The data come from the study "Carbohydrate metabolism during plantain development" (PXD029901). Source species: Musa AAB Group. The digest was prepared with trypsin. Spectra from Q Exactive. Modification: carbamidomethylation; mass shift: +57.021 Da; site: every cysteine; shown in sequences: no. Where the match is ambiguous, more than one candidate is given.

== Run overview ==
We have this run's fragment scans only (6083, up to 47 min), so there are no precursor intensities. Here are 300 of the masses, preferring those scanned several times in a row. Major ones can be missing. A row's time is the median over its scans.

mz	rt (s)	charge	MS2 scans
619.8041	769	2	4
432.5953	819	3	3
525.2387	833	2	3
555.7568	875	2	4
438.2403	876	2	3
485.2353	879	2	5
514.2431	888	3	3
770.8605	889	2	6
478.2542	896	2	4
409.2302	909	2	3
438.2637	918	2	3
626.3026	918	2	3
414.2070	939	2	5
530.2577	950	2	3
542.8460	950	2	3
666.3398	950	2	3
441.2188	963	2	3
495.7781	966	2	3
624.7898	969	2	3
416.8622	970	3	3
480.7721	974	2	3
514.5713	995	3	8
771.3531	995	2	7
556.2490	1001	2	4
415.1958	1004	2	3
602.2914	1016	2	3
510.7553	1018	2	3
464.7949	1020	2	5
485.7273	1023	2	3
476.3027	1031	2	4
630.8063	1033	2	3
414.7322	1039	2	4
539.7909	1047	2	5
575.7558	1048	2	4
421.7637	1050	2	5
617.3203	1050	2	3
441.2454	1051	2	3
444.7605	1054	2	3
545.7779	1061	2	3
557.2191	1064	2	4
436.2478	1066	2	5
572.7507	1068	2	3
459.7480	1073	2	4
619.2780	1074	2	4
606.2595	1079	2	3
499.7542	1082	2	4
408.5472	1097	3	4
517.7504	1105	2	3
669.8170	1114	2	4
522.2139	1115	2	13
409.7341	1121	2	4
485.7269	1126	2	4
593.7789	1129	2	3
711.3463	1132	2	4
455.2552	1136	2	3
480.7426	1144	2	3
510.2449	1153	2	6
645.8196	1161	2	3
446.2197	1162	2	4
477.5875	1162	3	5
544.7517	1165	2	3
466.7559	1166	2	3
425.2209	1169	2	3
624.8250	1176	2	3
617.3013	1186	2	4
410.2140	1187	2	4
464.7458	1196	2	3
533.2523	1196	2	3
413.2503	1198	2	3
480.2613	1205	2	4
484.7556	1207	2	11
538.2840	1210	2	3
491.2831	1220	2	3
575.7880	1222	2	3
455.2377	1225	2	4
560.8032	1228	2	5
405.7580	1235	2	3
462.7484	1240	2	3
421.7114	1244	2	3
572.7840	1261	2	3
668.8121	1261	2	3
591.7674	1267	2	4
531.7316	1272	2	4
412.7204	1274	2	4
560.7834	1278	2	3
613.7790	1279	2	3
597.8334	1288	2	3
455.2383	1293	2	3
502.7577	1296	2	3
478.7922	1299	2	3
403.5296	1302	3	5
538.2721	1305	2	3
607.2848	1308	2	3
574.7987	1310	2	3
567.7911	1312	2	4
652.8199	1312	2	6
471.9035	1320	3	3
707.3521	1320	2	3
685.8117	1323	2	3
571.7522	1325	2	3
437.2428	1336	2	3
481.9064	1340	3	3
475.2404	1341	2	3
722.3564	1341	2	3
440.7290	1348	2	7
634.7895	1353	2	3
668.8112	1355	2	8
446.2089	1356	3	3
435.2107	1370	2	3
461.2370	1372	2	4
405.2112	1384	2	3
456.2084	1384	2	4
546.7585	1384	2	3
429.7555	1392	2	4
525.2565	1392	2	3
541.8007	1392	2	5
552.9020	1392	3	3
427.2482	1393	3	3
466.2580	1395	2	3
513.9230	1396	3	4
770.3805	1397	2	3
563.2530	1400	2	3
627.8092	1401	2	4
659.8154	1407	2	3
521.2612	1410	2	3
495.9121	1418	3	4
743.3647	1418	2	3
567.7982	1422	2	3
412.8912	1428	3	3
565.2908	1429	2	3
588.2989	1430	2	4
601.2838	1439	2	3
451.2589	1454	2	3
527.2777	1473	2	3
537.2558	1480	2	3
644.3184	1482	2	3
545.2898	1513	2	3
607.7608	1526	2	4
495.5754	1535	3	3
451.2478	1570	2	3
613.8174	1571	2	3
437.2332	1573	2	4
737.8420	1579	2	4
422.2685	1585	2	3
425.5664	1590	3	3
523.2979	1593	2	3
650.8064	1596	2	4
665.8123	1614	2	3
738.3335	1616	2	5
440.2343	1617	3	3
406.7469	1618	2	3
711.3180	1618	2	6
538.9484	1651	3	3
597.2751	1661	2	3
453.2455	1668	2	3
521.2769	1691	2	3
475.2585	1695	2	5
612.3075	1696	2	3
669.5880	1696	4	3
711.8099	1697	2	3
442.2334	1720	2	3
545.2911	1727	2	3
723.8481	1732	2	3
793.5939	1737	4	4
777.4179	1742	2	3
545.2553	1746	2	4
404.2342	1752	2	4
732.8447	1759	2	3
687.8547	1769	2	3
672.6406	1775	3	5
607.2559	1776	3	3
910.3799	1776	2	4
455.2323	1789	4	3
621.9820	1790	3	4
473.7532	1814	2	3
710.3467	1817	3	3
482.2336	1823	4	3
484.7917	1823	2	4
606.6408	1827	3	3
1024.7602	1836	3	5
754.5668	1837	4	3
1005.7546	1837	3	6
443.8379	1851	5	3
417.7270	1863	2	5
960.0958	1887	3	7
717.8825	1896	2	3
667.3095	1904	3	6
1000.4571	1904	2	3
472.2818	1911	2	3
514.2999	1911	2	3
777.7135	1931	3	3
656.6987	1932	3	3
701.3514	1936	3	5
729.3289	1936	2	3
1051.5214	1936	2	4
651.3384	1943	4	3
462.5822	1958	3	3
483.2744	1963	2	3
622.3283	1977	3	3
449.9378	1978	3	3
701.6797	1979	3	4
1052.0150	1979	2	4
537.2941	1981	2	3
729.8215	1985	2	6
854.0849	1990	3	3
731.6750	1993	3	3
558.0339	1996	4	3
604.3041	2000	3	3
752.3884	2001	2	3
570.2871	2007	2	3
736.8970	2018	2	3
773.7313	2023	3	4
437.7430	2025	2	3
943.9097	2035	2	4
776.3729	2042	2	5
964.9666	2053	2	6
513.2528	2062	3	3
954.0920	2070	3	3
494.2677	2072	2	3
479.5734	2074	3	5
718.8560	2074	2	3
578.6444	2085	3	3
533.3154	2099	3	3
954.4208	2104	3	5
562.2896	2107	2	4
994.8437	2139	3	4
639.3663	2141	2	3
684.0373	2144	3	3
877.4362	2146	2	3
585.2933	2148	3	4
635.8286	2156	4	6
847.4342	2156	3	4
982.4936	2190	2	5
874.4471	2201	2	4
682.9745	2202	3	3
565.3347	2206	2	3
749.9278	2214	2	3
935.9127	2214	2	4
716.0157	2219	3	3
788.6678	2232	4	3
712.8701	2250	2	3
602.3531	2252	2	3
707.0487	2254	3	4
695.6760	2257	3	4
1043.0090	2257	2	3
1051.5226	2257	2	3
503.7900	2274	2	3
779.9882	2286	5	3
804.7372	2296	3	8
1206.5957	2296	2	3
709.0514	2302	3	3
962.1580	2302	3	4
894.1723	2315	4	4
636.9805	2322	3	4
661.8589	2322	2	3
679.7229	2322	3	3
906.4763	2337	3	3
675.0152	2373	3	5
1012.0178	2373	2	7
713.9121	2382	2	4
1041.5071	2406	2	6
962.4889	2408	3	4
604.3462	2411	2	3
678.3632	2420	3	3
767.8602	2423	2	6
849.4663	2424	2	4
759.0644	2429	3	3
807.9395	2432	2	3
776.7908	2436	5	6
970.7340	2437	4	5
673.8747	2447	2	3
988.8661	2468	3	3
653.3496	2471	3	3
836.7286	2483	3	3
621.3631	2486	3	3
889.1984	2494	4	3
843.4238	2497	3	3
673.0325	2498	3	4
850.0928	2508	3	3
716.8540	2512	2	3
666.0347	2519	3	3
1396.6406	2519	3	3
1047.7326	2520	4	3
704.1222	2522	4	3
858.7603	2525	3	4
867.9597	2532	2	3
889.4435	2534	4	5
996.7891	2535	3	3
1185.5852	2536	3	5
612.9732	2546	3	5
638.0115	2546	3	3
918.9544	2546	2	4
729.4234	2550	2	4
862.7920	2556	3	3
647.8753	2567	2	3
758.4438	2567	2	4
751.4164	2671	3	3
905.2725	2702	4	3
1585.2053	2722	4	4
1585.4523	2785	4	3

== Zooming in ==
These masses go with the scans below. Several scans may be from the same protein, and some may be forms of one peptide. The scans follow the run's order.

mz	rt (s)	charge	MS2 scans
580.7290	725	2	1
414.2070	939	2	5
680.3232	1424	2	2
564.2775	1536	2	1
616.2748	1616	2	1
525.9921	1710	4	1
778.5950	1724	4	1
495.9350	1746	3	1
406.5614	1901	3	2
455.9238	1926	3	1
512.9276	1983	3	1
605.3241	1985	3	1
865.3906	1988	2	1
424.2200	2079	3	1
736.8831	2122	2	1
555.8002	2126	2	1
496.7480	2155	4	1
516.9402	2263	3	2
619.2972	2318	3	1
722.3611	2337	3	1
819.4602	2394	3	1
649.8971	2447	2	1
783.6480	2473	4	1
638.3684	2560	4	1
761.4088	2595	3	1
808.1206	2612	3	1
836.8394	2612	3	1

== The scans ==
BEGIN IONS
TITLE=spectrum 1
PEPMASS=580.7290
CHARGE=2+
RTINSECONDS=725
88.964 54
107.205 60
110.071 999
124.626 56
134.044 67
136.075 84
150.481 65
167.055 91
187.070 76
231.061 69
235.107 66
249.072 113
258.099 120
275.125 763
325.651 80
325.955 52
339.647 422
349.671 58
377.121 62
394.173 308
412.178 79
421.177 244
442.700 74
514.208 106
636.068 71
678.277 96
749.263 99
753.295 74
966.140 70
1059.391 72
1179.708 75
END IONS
Peak assignments: imm(H) = 110.07, y1 = 134.04, imm(Y) = 136.08, internal AD = 187.07, y2-H2O = 231.06, internal YA = 235.11, y2 = 249.07, b2 = 275.13, b5++ = 339.65, b3-H2O = 394.17, b3 = 412.18, b6++ = 421.18, b8++ = 514.21, b5 = 678.28, y6 = 749.26
Best candidate: HHHHEYADD
Certainty: very high, 99%
From: (wild Malaysian banana) hypothetical protein (GSMUA_312100.1, A0A804KU89, Musa acuminata)

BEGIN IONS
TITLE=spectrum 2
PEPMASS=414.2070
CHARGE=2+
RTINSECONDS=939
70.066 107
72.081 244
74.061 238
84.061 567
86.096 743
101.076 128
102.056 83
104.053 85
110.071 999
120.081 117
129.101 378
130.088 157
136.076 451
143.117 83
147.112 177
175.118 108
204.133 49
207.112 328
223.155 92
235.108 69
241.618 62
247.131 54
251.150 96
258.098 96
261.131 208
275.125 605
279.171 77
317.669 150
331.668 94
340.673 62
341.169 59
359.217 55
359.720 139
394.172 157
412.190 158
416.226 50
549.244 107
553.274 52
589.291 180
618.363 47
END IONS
Peak assignments: no ion series assigned
Best candidate: no confident match

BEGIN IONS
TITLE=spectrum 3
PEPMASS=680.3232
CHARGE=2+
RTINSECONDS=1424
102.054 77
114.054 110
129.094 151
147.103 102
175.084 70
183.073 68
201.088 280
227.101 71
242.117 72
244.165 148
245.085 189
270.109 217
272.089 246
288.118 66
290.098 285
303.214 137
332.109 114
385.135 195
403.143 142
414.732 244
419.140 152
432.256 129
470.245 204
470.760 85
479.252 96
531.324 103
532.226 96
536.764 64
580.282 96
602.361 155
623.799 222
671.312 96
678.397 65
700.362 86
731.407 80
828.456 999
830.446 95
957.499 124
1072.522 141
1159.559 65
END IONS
Peak assignments: imm(E) = 102.05, b1 = 114.05, b2 = 201.09, internal EP = 227.10, b3-H2O = 270.11, internal SSD-H2O = 272.09, b3 = 288.12, internal SSD = 290.10, y2 = 303.21, internal SDE = 332.11, b4-H2O = 385.14, b4 = 403.14, y7++ = 414.73, internal SSDE = 419.14, y3 = 432.26, y8-H2O++ = 470.25, y8++ = 479.25, y4 = 531.32, y9++ = 536.76, y10++ = 580.28, y5 = 602.36, y11++ = 623.80, parent-H2O++ = 671.31, y6 = 731.41, y7 = 828.46, y8 = 957.50, y9 = 1072.52, y10 = 1159.56
Best candidate: [Acetyl]-ASSDEPEAVERK
Certainty: very high, 99%
From: (wild Malaysian banana) hypothetical protein (GSMUA_309430.1, A0A8D7FGB0, Musa acuminata)

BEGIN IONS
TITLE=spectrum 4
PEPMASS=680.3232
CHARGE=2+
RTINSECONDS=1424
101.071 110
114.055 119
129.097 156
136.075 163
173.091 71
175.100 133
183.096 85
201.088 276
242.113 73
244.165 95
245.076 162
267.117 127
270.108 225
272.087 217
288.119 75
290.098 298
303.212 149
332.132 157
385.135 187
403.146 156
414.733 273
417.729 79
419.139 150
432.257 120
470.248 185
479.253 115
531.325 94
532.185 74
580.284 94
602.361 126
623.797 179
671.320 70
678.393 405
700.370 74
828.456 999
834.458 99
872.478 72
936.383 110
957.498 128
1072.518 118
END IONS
Same precursor as scan 3 and at about the same time. Recurring here: that scan's y5, y7, y7++, y8, y8++, y9, y10++ and y11++.
Peak assignments: b1 = 114.06, a2 = 173.09, b2 = 201.09, internal DE = 245.08, b3-H2O = 270.11, internal SSD-H2O = 272.09, b3 = 288.12, internal SSD = 290.10, y2 = 303.21, b4-H2O = 385.14, b4 = 403.15, y7++ = 414.73, internal SSDE = 419.14, y3 = 432.26, y8-H2O++ = 470.25, y8++ = 479.25, y4 = 531.33, b5 = 532.19, y10++ = 580.28, y5 = 602.36, y11++ = 623.80, parent-H2O++ = 671.32, y7 = 828.46, y8 = 957.50, y9 = 1072.52
Best candidate: [Acetyl]-ASSDEPEAVERK
Certainty: very high, 99%
From: (wild Malaysian banana) hypothetical protein (GSMUA_309430.1, A0A8D7FGB0, Musa acuminata)

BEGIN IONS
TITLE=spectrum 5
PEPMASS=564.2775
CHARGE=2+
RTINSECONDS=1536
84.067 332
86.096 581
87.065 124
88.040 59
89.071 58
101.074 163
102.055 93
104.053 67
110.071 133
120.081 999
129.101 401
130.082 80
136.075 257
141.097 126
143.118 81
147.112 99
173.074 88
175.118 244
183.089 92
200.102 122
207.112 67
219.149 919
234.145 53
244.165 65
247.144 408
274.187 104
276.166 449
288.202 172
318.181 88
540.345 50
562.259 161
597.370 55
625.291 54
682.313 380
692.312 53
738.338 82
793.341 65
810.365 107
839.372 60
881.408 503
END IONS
Peak assignments: imm(D) = 88.04, imm(F) = 120.08, imm(Y) = 136.08, y1 = 175.12, internal AQ = 200.10, a2 = 219.15, b2 = 247.14, y2 = 276.17, b3 = 318.18, y5 = 625.29, y6 = 682.31, y7-NH3 = 793.34, y7 = 810.37, y8 = 881.41
Best candidate: FVAQGAYDTR
Certainty: very high, 99%
From: Vacuolar proton pump subunit B (GSMUA_45910.1, A0A8D7FJH7, Musa acuminata)

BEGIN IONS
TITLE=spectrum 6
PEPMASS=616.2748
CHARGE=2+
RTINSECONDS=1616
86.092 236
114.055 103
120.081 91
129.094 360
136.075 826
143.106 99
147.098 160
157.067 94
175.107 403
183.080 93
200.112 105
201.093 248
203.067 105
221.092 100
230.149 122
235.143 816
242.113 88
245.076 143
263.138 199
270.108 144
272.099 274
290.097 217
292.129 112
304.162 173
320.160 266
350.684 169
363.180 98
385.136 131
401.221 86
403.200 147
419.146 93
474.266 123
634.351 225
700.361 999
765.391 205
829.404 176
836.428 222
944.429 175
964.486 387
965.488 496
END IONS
Compared with scan 3, the neutral mass is about 128.10 Da lighter. Shared peaks include scan 3's b1. Moved by the same mass, divided by the ion's charge: scan 3's y3 to 304.16 (y2 here), y5 to 474.27 (y4 here), y7 to 700.36 (y6 here), y7++ to 350.68 (y6++ here), y8 to 829.40 (y7 here).
Peak assignments: b1 = 114.06, b3-H2O = 270.11, internal SSD = 290.10, y2 = 304.16, y6++ = 350.68, b4-H2O = 385.14, y4 = 474.27, y6 = 700.36, y7 = 829.40, y8 = 944.43
Best candidate: [Acetyl]-ASSDEPEAVER
Certainty: very high, 99%
From: (wild Malaysian banana) hypothetical protein (GSMUA_309430.1, A0A8D7FGB0, Musa acuminata)

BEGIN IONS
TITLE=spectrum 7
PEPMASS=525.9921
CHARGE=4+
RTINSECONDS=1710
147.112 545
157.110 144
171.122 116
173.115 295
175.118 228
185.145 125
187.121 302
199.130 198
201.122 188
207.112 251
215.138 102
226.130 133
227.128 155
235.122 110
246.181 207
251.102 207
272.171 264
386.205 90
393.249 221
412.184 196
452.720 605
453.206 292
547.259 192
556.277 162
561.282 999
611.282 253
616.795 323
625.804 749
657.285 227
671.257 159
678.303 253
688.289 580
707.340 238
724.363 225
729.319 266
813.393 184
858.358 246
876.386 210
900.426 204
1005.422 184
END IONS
Peak assignments: y1 = 147.11, y2 = 246.18, y3 = 393.25, y10++ = 561.28, y11-H2O++ = 616.80, y11++ = 625.80, b7-NH3 = 671.26, b7 = 688.29, y12++ = 707.34
Best candidate: SNKGGEDYEGGRDLDDFVK
Certainty: high, 90%
From: protein disulfide-isomerase (GSMUA_12430.1, A0A804L745, Musa acuminata)

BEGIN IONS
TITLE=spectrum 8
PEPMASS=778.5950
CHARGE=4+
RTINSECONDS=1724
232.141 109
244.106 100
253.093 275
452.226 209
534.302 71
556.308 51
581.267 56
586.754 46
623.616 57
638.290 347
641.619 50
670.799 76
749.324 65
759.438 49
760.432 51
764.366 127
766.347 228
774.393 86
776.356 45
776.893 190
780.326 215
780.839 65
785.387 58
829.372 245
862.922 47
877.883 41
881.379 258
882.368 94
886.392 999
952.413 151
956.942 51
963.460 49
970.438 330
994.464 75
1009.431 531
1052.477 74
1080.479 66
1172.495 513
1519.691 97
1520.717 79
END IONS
Peak assignments: y2 = 232.14, b2 = 253.09, y4 = 452.23, y5 = 581.27, y11++ = 586.75, b17+++ = 623.62, y6 = 638.29, y13++ = 670.80, y7-NH3 = 749.32, y7 = 766.35, b15++ = 829.37, b16-NH3++ = 877.88, y8 = 881.38, b16++ = 886.39, y9 = 952.41, b18++ = 970.44, y10 = 1009.43, b20++ = 1080.48, y11 = 1172.50
Best candidate: HDPNQGEGYGRPSYVNPAYGADQGEGYGR
Certainty: high, 90%
From: (wild Malaysian banana) hypothetical protein (GSMUA_312100.1, A0A804KU89, Musa acuminata)

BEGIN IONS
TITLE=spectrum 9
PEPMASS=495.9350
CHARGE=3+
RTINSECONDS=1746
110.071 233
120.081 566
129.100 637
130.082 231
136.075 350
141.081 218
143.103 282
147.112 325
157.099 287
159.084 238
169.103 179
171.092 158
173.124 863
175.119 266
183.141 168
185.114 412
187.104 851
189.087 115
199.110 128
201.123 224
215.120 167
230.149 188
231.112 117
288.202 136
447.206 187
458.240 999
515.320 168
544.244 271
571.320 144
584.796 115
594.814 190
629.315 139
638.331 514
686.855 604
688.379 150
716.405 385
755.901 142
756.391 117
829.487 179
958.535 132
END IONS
Peak assignments: y1 = 147.11, y12+++ = 458.24, y10++ = 594.81, y11++ = 638.33, y12++ = 686.86, y6 = 716.41, y7 = 829.49, y8 = 958.54
Best candidate: IPSTEEIADRINK
Certainty: very high, 99%
From: 5-methyltetrahydropteroyltriglutamate--homocysteine S-methyltransferase (GSMUA_53200.1, A0A804JR12, Musa acuminata)

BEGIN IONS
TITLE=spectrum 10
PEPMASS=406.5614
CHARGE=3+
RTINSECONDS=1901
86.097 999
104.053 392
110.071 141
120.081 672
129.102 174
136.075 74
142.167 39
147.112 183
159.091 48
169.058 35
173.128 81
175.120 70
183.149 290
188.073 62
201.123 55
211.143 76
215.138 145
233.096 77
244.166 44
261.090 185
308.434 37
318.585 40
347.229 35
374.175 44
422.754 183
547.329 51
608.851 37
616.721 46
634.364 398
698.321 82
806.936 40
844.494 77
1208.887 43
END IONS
Peak assignments: imm(L/I) = 86.10, imm(M) = 104.05, imm(F) = 120.08, y1-H2O = 129.10, y1 = 147.11, internal IS-CO = 173.13, internal IP-CO = 183.15, internal IS = 201.12, internal IP = 211.14, a2 = 233.10, y2 = 244.17, b2 = 261.09, b3 = 374.18, y7++ = 422.75, y4 = 547.33, y5 = 634.36, y7 = 844.49
Best candidate: MEIPISFRPK
Certainty: very high, 99%
From: (wild Malaysian banana) hypothetical protein (GSMUA_309430.1, A0A8D7FGB0, Musa acuminata)

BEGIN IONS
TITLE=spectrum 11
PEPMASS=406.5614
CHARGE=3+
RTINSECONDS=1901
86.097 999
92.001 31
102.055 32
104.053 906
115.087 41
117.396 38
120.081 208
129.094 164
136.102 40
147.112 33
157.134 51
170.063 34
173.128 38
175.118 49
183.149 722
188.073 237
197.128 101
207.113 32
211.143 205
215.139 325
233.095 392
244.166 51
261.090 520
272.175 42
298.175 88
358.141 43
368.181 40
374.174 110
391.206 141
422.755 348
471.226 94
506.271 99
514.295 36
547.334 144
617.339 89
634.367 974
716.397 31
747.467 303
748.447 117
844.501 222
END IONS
The same precursor as scan 10 and at about the same time. The peaks in common include that scan's b2, b3, y1, y2, y4, y5, y7 and y7++.
Peak assignments: imm(L/I) = 86.10, imm(E) = 102.06, imm(M) = 104.05, imm(F) = 120.08, y1 = 147.11, internal IP-CO = 183.15, internal IP = 211.14, a2 = 233.10, y2 = 244.17, b2 = 261.09, internal PIS = 298.18, b3 = 374.17, internal SFR = 391.21, y7++ = 422.76, b4 = 471.23, y4 = 547.33, y5-NH3 = 617.34, y5 = 634.37, y7 = 844.50
Best candidate: MEIPISFRPK
Certainty: very high, 99%
From: (wild Malaysian banana) hypothetical protein (GSMUA_309430.1, A0A8D7FGB0, Musa acuminata)

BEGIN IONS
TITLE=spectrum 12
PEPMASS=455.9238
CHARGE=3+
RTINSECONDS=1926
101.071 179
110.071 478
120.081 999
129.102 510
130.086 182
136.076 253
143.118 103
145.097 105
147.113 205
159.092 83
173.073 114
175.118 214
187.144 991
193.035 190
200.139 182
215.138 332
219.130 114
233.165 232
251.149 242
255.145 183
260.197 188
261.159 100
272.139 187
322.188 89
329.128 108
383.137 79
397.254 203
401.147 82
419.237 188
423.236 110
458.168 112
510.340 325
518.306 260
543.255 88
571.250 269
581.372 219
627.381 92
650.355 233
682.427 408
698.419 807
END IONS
Peak assignments: no ion series assigned
Best candidate: no peptide assigned

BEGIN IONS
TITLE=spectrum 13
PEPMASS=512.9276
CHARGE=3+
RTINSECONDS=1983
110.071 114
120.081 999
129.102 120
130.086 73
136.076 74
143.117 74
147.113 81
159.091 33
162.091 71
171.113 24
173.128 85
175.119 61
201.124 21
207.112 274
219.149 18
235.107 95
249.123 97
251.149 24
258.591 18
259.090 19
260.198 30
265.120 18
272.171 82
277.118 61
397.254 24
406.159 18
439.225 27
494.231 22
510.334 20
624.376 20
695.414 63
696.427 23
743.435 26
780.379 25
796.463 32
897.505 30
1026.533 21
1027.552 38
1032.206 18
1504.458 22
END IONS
Peak assignments: imm(H) = 110.07, imm(F) = 120.08, y1-H2O = 129.10, y1-NH3 = 130.09, y1 = 147.11, a2 = 207.11, b2 = 235.11, internal FE-CO = 249.12, internal LH = 251.15, internal EE = 259.09, y2 = 260.20, internal FE = 277.12, y3 = 397.25, internal FEE = 406.16, y4 = 510.33, y5 = 624.38, y6 = 695.41, y7 = 796.46, y8 = 897.51, y9 = 1026.53
Best candidate: FSFEETTANLHLK
Certainty: very high, 99%
From: a variant or close relative of (wild Malaysian banana) hypothetical protein (GSMUA_309430.1, A0A8D7FGB0, Musa acuminata)

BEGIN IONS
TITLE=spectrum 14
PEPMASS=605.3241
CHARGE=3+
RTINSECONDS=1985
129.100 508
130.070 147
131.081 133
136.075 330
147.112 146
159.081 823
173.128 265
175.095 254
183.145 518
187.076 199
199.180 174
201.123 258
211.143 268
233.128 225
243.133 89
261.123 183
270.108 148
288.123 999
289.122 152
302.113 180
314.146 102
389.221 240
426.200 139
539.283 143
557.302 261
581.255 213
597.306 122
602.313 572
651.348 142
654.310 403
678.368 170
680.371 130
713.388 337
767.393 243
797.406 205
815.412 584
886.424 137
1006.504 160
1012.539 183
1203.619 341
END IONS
Peak assignments: y1-H2O = 129.10, a2 = 131.08, imm(Y) = 136.08, y1 = 147.11, b3-H2O = 270.11, b11-H2O++ = 597.31, y10++ = 602.31, y7-H2O = 797.41, y7 = 815.41, y10 = 1203.62
Best candidate: TGEIPIPYKPDVDIEK
Certainty: high, 90%
From: (wild Malaysian banana) hypothetical protein (GSMUA_309430.1, A0A8D7FGB0, Musa acuminata)

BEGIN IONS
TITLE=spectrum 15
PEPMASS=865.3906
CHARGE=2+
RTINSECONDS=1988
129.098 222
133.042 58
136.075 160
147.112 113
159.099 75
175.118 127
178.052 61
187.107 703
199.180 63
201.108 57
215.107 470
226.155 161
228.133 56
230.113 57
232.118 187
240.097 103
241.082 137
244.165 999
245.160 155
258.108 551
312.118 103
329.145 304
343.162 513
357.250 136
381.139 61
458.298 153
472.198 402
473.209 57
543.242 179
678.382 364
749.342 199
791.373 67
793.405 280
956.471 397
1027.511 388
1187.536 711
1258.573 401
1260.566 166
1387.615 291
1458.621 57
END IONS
Peak assignments: imm(C(cam)) = 133.04, imm(Y) = 136.08, y1 = 147.11, a2 = 187.11, y2-H2O = 226.16, internal VQ = 228.13, internal QE-CO = 230.11, internal QE-H2O = 240.10, y2 = 244.17, internal QE = 258.11, internal QEA = 329.15, b3 = 343.16, y3 = 357.25, y4 = 458.30, b4 = 472.20, b5 = 543.24, y6 = 678.38, y13-H2O++ = 749.34, y7 = 793.41, y8 = 956.47, y9 = 1027.51, y10 = 1187.54, y11 = 1258.57, y12 = 1387.62
Best candidate: DVQEACAYDGYTLPK
Certainty: very high, 99%
From: 40S ribosomal protein S26 (GSMUA_199420.1, A0A804IDR2, Musa acuminata)

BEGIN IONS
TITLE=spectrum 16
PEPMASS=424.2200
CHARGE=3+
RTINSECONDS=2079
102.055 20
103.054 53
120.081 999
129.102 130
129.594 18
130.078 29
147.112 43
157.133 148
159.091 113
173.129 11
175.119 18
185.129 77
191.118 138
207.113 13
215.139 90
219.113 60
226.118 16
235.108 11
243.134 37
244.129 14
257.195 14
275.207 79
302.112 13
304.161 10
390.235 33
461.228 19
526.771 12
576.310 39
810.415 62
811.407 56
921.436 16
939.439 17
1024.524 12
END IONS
Peak assignments: imm(E) = 102.06, imm(F) = 120.08, y1-H2O = 129.10, y2-NH3++ = 129.59, y1 = 147.11, internal AL-CO = 157.13, imm(W) = 159.09, internal AL = 185.13, a2 = 191.12, internal SF-CO = 207.11, internal LE-CO = 215.14, b2 = 219.11, internal SF = 235.11, internal LE = 243.13, internal DK = 244.13, y2-H2O = 257.20, y2 = 275.21, internal WD = 302.11, y3 = 390.24, y7-H2O++ = 461.23, y8++ = 526.77, y4 = 576.31, y6 = 810.42, y7-H2O = 921.44, y7 = 939.44
Best candidate: FALESFWDKK
Certainty: very high, 99%
From: 5-methyltetrahydropteroyltriglutamate--homocysteine S-methyltransferase (GSMUA_53200.1, A0A804JR12, Musa acuminata)

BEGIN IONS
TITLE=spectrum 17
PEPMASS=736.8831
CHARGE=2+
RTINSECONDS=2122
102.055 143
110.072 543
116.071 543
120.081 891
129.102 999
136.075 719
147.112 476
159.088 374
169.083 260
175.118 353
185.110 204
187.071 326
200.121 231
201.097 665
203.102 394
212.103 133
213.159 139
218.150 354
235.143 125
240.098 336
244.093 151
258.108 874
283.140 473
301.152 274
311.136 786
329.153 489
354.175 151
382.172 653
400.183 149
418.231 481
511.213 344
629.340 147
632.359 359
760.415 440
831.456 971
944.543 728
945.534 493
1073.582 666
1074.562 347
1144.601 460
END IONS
Peak assignments: a1 = 102.06, y1-H2O = 129.10, y1 = 147.11, b2 = 187.07, y2 = 218.15, b3-H2O = 240.10, b3 = 258.11, internal AQT-H2O = 283.14, internal AQT = 301.15, b4-H2O = 311.14, b5-H2O = 382.17, b5 = 400.18, y4 = 418.23, b6-H2O = 511.21, y6 = 632.36, y7 = 760.42, y8 = 831.46, y9 = 944.54, y10 = 1073.58
Best candidate: EGAAAELAQTLAEAK
Certainty: very high, 99%
From: (wild Malaysian banana) hypothetical protein (GSMUA_159020.1, A0A804JFP4, Musa acuminata)

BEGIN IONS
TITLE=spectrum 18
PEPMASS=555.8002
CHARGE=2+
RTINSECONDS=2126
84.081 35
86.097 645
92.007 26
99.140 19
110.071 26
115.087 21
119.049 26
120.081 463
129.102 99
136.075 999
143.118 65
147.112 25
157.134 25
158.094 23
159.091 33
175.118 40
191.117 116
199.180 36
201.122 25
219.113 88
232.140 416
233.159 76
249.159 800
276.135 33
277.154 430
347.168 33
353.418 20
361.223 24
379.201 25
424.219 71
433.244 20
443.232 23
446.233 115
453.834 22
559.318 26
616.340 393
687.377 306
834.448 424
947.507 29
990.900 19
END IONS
Peak assignments: imm(L/I) = 86.10, imm(F) = 120.08, imm(Y) = 136.08, y1-NH3 = 158.09, y1 = 175.12, internal FA-CO = 191.12, internal FA = 219.11, y2 = 232.14, a2 = 249.16, internal FAG = 276.14, b2 = 277.15, y3 = 347.17, b3 = 424.22, y4 = 446.23, y5 = 559.32, y6 = 616.34, y7 = 687.38, y8 = 834.45
Best candidate: YLFAGIVDGR
Certainty: very high, 99%
From: 5-methyltetrahydropteroyltriglutamate--homocysteine S-methyltransferase (GSMUA_53200.1, A0A804JR12, Musa acuminata)

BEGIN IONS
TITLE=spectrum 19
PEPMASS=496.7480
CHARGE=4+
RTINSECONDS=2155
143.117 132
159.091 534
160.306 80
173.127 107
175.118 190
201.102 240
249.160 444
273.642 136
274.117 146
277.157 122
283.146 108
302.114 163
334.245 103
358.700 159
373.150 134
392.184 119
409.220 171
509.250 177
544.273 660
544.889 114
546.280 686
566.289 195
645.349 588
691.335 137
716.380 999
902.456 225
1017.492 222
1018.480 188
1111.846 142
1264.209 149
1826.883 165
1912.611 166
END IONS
Peak assignments: imm(W) = 159.09, y1 = 175.12, internal YL-CO = 249.16, y4++ = 273.64, internal DW-CO = 274.12, internal YL = 277.16, internal DW = 302.11, y6++ = 358.70, internal DWA = 373.15, internal YLD = 392.18, y3 = 409.22, y8++ = 509.25, b5 = 544.27, y4 = 546.28, y5 = 645.35, b6 = 691.34, y6 = 716.38, y7 = 902.46, y8 = 1017.49
Best candidate: KSEQAFYLDWAVHSFR
Certainty: very high, 99%
From: 5-methyltetrahydropteroyltriglutamate--homocysteine S-methyltransferase (GSMUA_53200.1, A0A804JR12, Musa acuminata)

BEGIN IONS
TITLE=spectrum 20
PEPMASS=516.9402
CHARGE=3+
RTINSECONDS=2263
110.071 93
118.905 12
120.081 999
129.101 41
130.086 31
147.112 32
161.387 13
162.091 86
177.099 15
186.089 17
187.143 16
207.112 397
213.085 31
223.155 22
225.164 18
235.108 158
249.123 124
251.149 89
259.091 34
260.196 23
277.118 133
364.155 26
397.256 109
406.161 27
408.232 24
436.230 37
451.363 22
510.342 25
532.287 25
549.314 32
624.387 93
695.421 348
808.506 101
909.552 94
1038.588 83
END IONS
Peak assignments: imm(H) = 110.07, imm(F) = 120.08, y1-H2O = 129.10, y1-NH3 = 130.09, y1 = 147.11, internal AN = 186.09, a2 = 207.11, internal LH-CO = 223.16, b2 = 235.11, internal FE-CO = 249.12, internal LH = 251.15, internal EE = 259.09, y2 = 260.20, internal FE = 277.12, y3 = 397.26, internal FEE = 406.16, internal ANLH = 436.23, y4 = 510.34, y5 = 624.39, y6 = 695.42, y7 = 808.51, y8 = 909.55, y9 = 1038.59
Best candidate: FSFEETIANLHLK
Certainty: very high, 99%
From: (wild Malaysian banana) hypothetical protein (GSMUA_309430.1, A0A8D7FGB0, Musa acuminata)

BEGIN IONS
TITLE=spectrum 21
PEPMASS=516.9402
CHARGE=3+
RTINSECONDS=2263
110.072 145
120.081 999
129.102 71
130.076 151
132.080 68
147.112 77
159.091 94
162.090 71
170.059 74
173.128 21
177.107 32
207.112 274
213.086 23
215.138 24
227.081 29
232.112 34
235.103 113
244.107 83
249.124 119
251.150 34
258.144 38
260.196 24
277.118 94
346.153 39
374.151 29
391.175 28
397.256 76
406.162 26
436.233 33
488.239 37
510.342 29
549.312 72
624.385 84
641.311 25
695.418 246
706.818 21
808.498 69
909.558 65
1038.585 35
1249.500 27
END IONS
The same precursor as scan 20 and at about the same time. The peaks in common include that scan's y2, y3, y4, y5, y6, y7, y8 and y9.
Peak assignments: imm(H) = 110.07, imm(F) = 120.08, y1-H2O = 129.10, y1 = 147.11, a2 = 207.11, internal TI = 215.14, internal FE-CO = 249.12, internal LH = 251.15, y2 = 260.20, internal FE = 277.12, y3 = 397.26, internal FEE = 406.16, internal ANLH = 436.23, y4 = 510.34, y5 = 624.39, y6 = 695.42, y7 = 808.50, y8 = 909.56, y9 = 1038.59
Best candidate: FSFEETIANLHLK
Certainty: very high, 99%
From: (wild Malaysian banana) hypothetical protein (GSMUA_309430.1, A0A8D7FGB0, Musa acuminata)

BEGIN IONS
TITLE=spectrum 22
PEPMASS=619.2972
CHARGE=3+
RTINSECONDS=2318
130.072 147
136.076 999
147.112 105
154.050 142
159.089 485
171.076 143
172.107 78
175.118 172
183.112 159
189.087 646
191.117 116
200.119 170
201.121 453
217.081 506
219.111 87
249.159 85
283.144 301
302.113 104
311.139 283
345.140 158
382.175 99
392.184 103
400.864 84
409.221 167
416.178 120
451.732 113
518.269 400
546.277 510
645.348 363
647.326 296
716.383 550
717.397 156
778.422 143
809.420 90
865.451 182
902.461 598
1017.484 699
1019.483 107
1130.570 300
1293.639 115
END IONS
Relative to scan 19, this peptide measures about 128.09 Da lighter. Recurring here: that scan's y1, y3, y4, y5, y6, y7 and y8. Moved by the same mass: scan 19's b5 to 416.18 (b4 here).
Peak assignments: imm(Y) = 136.08, imm(W) = 159.09, y1 = 175.12, a2 = 189.09, internal AF-CO = 191.12, b2 = 217.08, internal AF = 219.11, internal FY-CO = 283.14, internal DW = 302.11, internal FY = 311.14, b3 = 345.14, internal AFY = 382.18, internal YLD = 392.18, y3 = 409.22, b4 = 416.18, y7++ = 451.73, y4 = 546.28, y5 = 645.35, y10++ = 647.33, y6 = 716.38, y7 = 902.46, y8 = 1017.48, y9 = 1130.57, y10 = 1293.64
Best candidate: SEQAFYLDWAVHSFR
Certainty: very high, 99%
From: 5-methyltetrahydropteroyltriglutamate--homocysteine S-methyltransferase (GSMUA_53200.1, A0A804JR12, Musa acuminata)

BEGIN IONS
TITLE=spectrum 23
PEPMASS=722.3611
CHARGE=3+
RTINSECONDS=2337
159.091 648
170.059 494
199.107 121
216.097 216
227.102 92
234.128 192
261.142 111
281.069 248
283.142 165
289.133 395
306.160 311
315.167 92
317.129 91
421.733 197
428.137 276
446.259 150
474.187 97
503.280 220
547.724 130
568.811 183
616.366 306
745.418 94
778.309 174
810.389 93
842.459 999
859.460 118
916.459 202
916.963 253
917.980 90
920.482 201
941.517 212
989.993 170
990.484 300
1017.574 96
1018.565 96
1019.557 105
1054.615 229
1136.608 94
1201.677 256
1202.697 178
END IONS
Peak assignments: imm(W) = 159.09, internal PT = 199.11, internal TN = 216.10, internal PE = 227.10, a2 = 306.16, y8++ = 421.73, y4 = 446.26, b7-NH3++ = 474.19, y5 = 503.28, b8-NH3++ = 547.72, y6 = 616.37, y7 = 745.42, y8 = 842.46, y16++ = 916.46, y16++ isotope = 916.96, y9 = 941.52, y17++ = 989.99, y10 = 1054.62, y11 = 1201.68
Best candidate: WFDTNYHFIVPELGPTTK
Certainty: very high, 99%
From: 5-methyltetrahydropteroyltriglutamate--homocysteine S-methyltransferase (GSMUA_53200.1, A0A804JR12, Musa acuminata)

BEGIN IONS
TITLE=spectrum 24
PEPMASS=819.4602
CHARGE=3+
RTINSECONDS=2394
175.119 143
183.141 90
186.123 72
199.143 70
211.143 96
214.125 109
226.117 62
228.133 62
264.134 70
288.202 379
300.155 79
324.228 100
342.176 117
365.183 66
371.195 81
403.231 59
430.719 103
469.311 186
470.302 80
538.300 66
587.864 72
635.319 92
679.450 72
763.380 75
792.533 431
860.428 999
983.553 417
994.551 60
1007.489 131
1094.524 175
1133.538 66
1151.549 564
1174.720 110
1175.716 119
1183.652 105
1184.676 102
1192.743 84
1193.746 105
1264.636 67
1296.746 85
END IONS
Peak assignments: y1 = 175.12, internal LP = 211.14, internal PQ = 226.12, internal LN = 228.13, y2 = 288.20, internal PTT = 300.16, internal LPI = 324.23, y3 = 403.23, y7++ = 430.72, b4 = 469.31, b11-H2O++ = 587.86, y5 = 635.32, b6 = 679.45, y6 = 763.38, b7 = 792.53, y7 = 860.43, y8 = 1007.49, y9 = 1094.52, y10-H2O = 1133.54, y10 = 1151.55, b11-H2O = 1174.72, b11-NH3 = 1175.72, b11 = 1192.74, b11 isotope = 1193.75, y11 = 1264.64
Best candidate: KLNLPILPTTTIGSFPQTMDLR
Certainty: very high, 99%
From: 5-methyltetrahydropteroyltriglutamate--homocysteine S-methyltransferase (GSMUA_53200.1, A0A804JR12, Musa acuminata)

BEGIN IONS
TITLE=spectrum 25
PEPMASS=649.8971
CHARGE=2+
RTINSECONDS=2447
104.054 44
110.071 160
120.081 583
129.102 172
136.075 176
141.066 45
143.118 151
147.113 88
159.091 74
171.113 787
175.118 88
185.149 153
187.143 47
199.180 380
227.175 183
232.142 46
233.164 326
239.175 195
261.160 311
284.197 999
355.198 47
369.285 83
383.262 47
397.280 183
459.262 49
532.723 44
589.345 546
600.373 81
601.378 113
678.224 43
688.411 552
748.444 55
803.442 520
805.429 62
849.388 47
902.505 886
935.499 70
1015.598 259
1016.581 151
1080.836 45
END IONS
Peak assignments: imm(F) = 120.08, a2 = 143.12, b2 = 171.11, y1 = 175.12, internal LI-CO = 199.18, internal LI = 227.18, y2 = 232.14, internal IF-CO = 233.16, internal IF = 261.16, b3 = 284.20, a4 = 369.29, b4 = 397.28, y5 = 589.35, y6 = 688.41, y7 = 803.44, y8 = 902.51, y9 = 1015.60
Best candidate: VALIVDVPIFGR
Certainty: very high, 99%
From: (wild Malaysian banana) hypothetical protein (GSMUA_309430.1, A0A8D7FGB0, Musa acuminata)

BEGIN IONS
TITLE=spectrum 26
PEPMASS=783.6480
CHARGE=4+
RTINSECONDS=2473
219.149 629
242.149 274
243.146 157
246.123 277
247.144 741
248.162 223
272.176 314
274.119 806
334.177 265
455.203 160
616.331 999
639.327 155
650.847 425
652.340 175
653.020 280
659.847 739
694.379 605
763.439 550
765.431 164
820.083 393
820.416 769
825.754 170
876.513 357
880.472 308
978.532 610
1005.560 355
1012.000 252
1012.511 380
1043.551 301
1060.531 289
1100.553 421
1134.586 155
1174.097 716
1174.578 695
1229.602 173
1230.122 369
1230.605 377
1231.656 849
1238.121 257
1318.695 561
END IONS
Peak assignments: y2 = 248.16, b7-H2O = 639.33, y21+++ = 825.75, y17++ = 978.53, y9 = 1060.53, y19++ = 1100.55, y20++ = 1174.10, y21-NH3++ = 1229.60, y21++ = 1238.12
Best candidate: AAGASWIQFDEPTLVKDLESHQLEAFTK
Certainty: low, 60%
Could also be: other - low, 40%
From: 5-methyltetrahydropteroyltriglutamate--homocysteine S-methyltransferase (GSMUA_53200.1, A0A804JR12, Musa acuminata), if the peptide is right

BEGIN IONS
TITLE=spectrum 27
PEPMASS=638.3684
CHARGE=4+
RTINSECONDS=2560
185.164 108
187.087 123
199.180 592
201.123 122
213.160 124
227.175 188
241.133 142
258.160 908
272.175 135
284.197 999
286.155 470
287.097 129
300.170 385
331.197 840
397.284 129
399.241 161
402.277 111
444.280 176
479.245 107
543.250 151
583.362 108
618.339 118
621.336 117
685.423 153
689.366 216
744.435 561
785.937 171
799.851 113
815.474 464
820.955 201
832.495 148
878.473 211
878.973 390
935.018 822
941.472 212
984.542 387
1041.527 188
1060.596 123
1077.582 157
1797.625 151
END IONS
Peak assignments: b3 = 284.20, b4 = 397.28, y7-H2O++ = 399.24, y3 = 402.28, b5 = 583.36, y6 = 744.44, y7 = 815.47, y15++ = 820.96, y16++ = 878.47, y16++ isotope = 878.97, y17++ = 935.02, y18++ = 984.54, y19++ = 1077.58
Best candidate: AVLLWVLDAAERDAVLANEVVRK
Certainty: high, 90%
From: Annexin (GSMUA_322010.1, A0A804KXW2, Musa acuminata)
Looks chimeric with: GFKDQIYDIFQLLPSK (3+, m/z 638.01): y3 = 331.20, y4 = 444.28, y6 = 685.42, b6 = 689.37, y7 = 832.50, y9 = 1060.60

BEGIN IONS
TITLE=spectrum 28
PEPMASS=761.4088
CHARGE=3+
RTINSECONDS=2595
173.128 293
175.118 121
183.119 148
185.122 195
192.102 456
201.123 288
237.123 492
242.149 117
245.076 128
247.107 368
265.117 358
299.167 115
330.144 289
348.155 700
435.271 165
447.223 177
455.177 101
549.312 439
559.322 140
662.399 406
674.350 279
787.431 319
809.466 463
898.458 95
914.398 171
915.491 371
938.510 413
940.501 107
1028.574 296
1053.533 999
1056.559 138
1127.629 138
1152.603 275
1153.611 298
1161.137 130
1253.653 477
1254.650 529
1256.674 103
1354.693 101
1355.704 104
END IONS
Peak assignments: y1 = 175.12, a2 = 201.12, internal AGI = 242.15, b4-H2O = 455.18, y5 = 559.32, y6 = 674.35, y7 = 787.43, y8-NH3 = 898.46, b9 = 914.40, y8 = 915.49, y9 = 1028.57, y10 = 1127.63
Best candidate: EVEDLEAAGIQVIQIDEAALR
Certainty: high, 90%
From: 5-methyltetrahydropteroyltriglutamate--homocysteine S-methyltransferase (GSMUA_53200.1, A0A804JR12, Musa acuminata)

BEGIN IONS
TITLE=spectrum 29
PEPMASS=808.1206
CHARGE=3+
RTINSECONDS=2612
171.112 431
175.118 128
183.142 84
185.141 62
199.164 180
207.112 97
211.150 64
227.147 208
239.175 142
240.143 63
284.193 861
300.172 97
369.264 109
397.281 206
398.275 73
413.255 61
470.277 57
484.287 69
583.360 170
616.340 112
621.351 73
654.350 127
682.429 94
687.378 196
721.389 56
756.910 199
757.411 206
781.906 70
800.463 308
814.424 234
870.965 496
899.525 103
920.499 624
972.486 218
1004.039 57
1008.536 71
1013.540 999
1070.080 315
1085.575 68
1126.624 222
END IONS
Compared with scan 27, this peptide measures about 128.10 Da lighter. Recurring here: that scan's b3, b4 and b5. Shifted by that mass, divided by the ion's charge: that scan's y6 to 616.34 (y5 here), y7 to 687.38 (y6 here), y15++ to 756.91 (y14++ here), y16++ to 814.42 (y15++ here), y17++ to 870.97 (y16++ here).
Peak assignments: b2 = 171.11, y1 = 175.12, b3 = 284.19, internal LW = 300.17, b4 = 397.28, internal LLW = 413.26, y4-H2O = 484.29, b5 = 583.36, y5 = 616.34, y11++ = 621.35, b6 = 682.43, y6 = 687.38, y13++ = 721.39, y14++ = 756.91, y14++ isotope = 757.41, y7 = 800.46, y15++ = 814.42, y16++ = 870.97, y8 = 899.53, y17++ = 920.50, y18++ = 1013.54, y19++ = 1070.08, y20++ = 1126.62
Best candidate: AVLLWVLDAAERDAVLANEVVR
Certainty: very high, 99%
From: Annexin (GSMUA_322010.1, A0A804KXW2, Musa acuminata)

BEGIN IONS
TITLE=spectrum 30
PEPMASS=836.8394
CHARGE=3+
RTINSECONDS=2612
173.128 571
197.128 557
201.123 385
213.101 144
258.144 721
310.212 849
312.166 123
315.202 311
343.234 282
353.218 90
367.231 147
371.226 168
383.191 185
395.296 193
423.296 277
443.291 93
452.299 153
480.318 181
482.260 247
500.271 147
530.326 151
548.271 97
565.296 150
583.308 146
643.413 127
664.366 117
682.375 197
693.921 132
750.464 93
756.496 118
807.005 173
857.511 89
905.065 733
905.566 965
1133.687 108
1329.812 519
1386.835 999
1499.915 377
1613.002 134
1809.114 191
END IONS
Peak assignments: a2 = 173.13, internal VP = 197.13, b2 = 201.12, b3 = 258.14, internal PVL = 310.21, y3 = 315.20, a4 = 343.23, b4-H2O = 353.22, internal IGPV = 367.23, b4 = 371.23, internal PVLI = 423.30, internal PVLIG = 480.32, b5-H2O = 482.26, b5 = 500.27, y5 = 530.33, b6-H2O = 583.31, y6 = 643.41, b7-H2O = 682.38, y13++ = 693.92, y14++ = 750.46, y7 = 756.50, y15++ = 807.01, y17++ = 905.07, y17++ isotope = 905.57, y10 = 1133.69, y12 = 1329.81, y13 = 1386.84, y14 = 1499.92, y15 = 1613.00, y17 = 1809.11
Best candidate: SLGIETVPVLIGPVTYLLLSKPAK
Certainty: very high, 99%
From: 5-methyltetrahydropteroyltriglutamate--homocysteine S-methyltransferase (GSMUA_53200.1, A0A804JR12, Musa acuminata)

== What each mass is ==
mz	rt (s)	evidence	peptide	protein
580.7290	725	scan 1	HHHHEYADD	(wild Malaysian banana) hypothetical protein (A0A804KU89)
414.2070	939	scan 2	unassigned	-
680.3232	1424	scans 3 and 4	[Acetyl]-ASSDEPEAVERK	(wild Malaysian banana) hypothetical protein (A0A8D7FGB0)
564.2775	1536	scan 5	FVAQGAYDTR	Vacuolar proton pump subunit B (A0A8D7FJH7)
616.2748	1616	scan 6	[Acetyl]-ASSDEPEAVER	(wild Malaysian banana) hypothetical protein (A0A8D7FGB0)
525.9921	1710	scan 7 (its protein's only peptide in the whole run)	SNKGGEDYEGGRDLDDFVK	protein disulfide-isomerase (A0A804L745) (rests on one peptide)
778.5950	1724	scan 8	HDPNQGEGYGRPSYVNPAYGADQGEGYGR	(wild Malaysian banana) hypothetical protein (A0A804KU89)
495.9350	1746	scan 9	IPSTEEIADRINK	5-methyltetrahydropteroyltriglutamate--homocysteine S-methyltransferase (A0A804JR12)
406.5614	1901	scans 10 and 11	MEIPISFRPK	(wild Malaysian banana) hypothetical protein (A0A8D7FGB0)
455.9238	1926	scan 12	unassigned	-
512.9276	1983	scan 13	FSFEETTANLHLK	a variant or close relative of (wild Malaysian banana) hypothetical protein (A0A8D7FGB0)
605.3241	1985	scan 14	TGEIPIPYKPDVDIEK	(wild Malaysian banana) hypothetical protein (A0A8D7FGB0)
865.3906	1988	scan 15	DVQEACAYDGYTLPK	40S ribosomal protein S26 (A0A804IDR2)
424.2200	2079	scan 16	FALESFWDKK	5-methyltetrahydropteroyltriglutamate--homocysteine S-methyltransferase (A0A804JR12)
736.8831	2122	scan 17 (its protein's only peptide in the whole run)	EGAAAELAQTLAEAK	(wild Malaysian banana) hypothetical protein (A0A804JFP4) (rests on one peptide)
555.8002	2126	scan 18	YLFAGIVDGR	5-methyltetrahydropteroyltriglutamate--homocysteine S-methyltransferase (A0A804JR12)
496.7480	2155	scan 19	KSEQAFYLDWAVHSFR	5-methyltetrahydropteroyltriglutamate--homocysteine S-methyltransferase (A0A804JR12)
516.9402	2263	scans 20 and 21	FSFEETIANLHLK	(wild Malaysian banana) hypothetical protein (A0A8D7FGB0)
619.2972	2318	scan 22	SEQAFYLDWAVHSFR	5-methyltetrahydropteroyltriglutamate--homocysteine S-methyltransferase (A0A804JR12)
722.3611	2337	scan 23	WFDTNYHFIVPELGPTTK	5-methyltetrahydropteroyltriglutamate--homocysteine S-methyltransferase (A0A804JR12)
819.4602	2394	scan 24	KLNLPILPTTTIGSFPQTMDLR	5-methyltetrahydropteroyltriglutamate--homocysteine S-methyltransferase (A0A804JR12)
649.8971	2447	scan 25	VALIVDVPIFGR	(wild Malaysian banana) hypothetical protein (A0A8D7FGB0)
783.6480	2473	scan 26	AAGASWIQFDEPTLVKDLESHQLEAFTK (uncertain)	5-methyltetrahydropteroyltriglutamate--homocysteine S-methyltransferase (A0A804JR12), if the peptide is right
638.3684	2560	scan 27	AVLLWVLDAAERDAVLANEVVRK	Annexin (A0A804KXW2)
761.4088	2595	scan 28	EVEDLEAAGIQVIQIDEAALR	5-methyltetrahydropteroyltriglutamate--homocysteine S-methyltransferase (A0A804JR12)
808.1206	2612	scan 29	AVLLWVLDAAERDAVLANEVVR	Annexin (A0A804KXW2)
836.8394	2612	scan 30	SLGIETVPVLIGPVTYLLLSKPAK	5-methyltetrahydropteroyltriglutamate--homocysteine S-methyltransferase (A0A804JR12)

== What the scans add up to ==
- Scans 1 and 8: 2 peptides of (wild Malaysian banana) hypothetical protein (GSMUA_312100.1, A0A804KU89, Musa acuminata). These scans cover residues 308-336 and 356-364 of its 364 residues.
- Scans 3, 4, 6, 10, 11, 13, 14, 20, 21 and 25: 7 peptides of (wild Malaysian banana) hypothetical protein (GSMUA_309430.1, A0A8D7FGB0, Musa acuminata) or of its close relatives.
- Scans 9, 16, 18, 19, 22, 23, 24, 28 and 30: 9 peptides of 5-methyltetrahydropteroyltriglutamate--homocysteine S-methyltransferase (GSMUA_53200.1, A0A804JR12, Musa acuminata). These scans cover residues 19-28, 112-129, 146-169, 288-297, 427-448, 591-611, 618-633 and 706-718 of its 766 residues. Scan 26 may belong here too.
- Scans 27 and 29: 2 peptides of Annexin (GSMUA_322010.1, A0A804KXW2, Musa acuminata). These scans cover residues 76-98 of its 316 residues.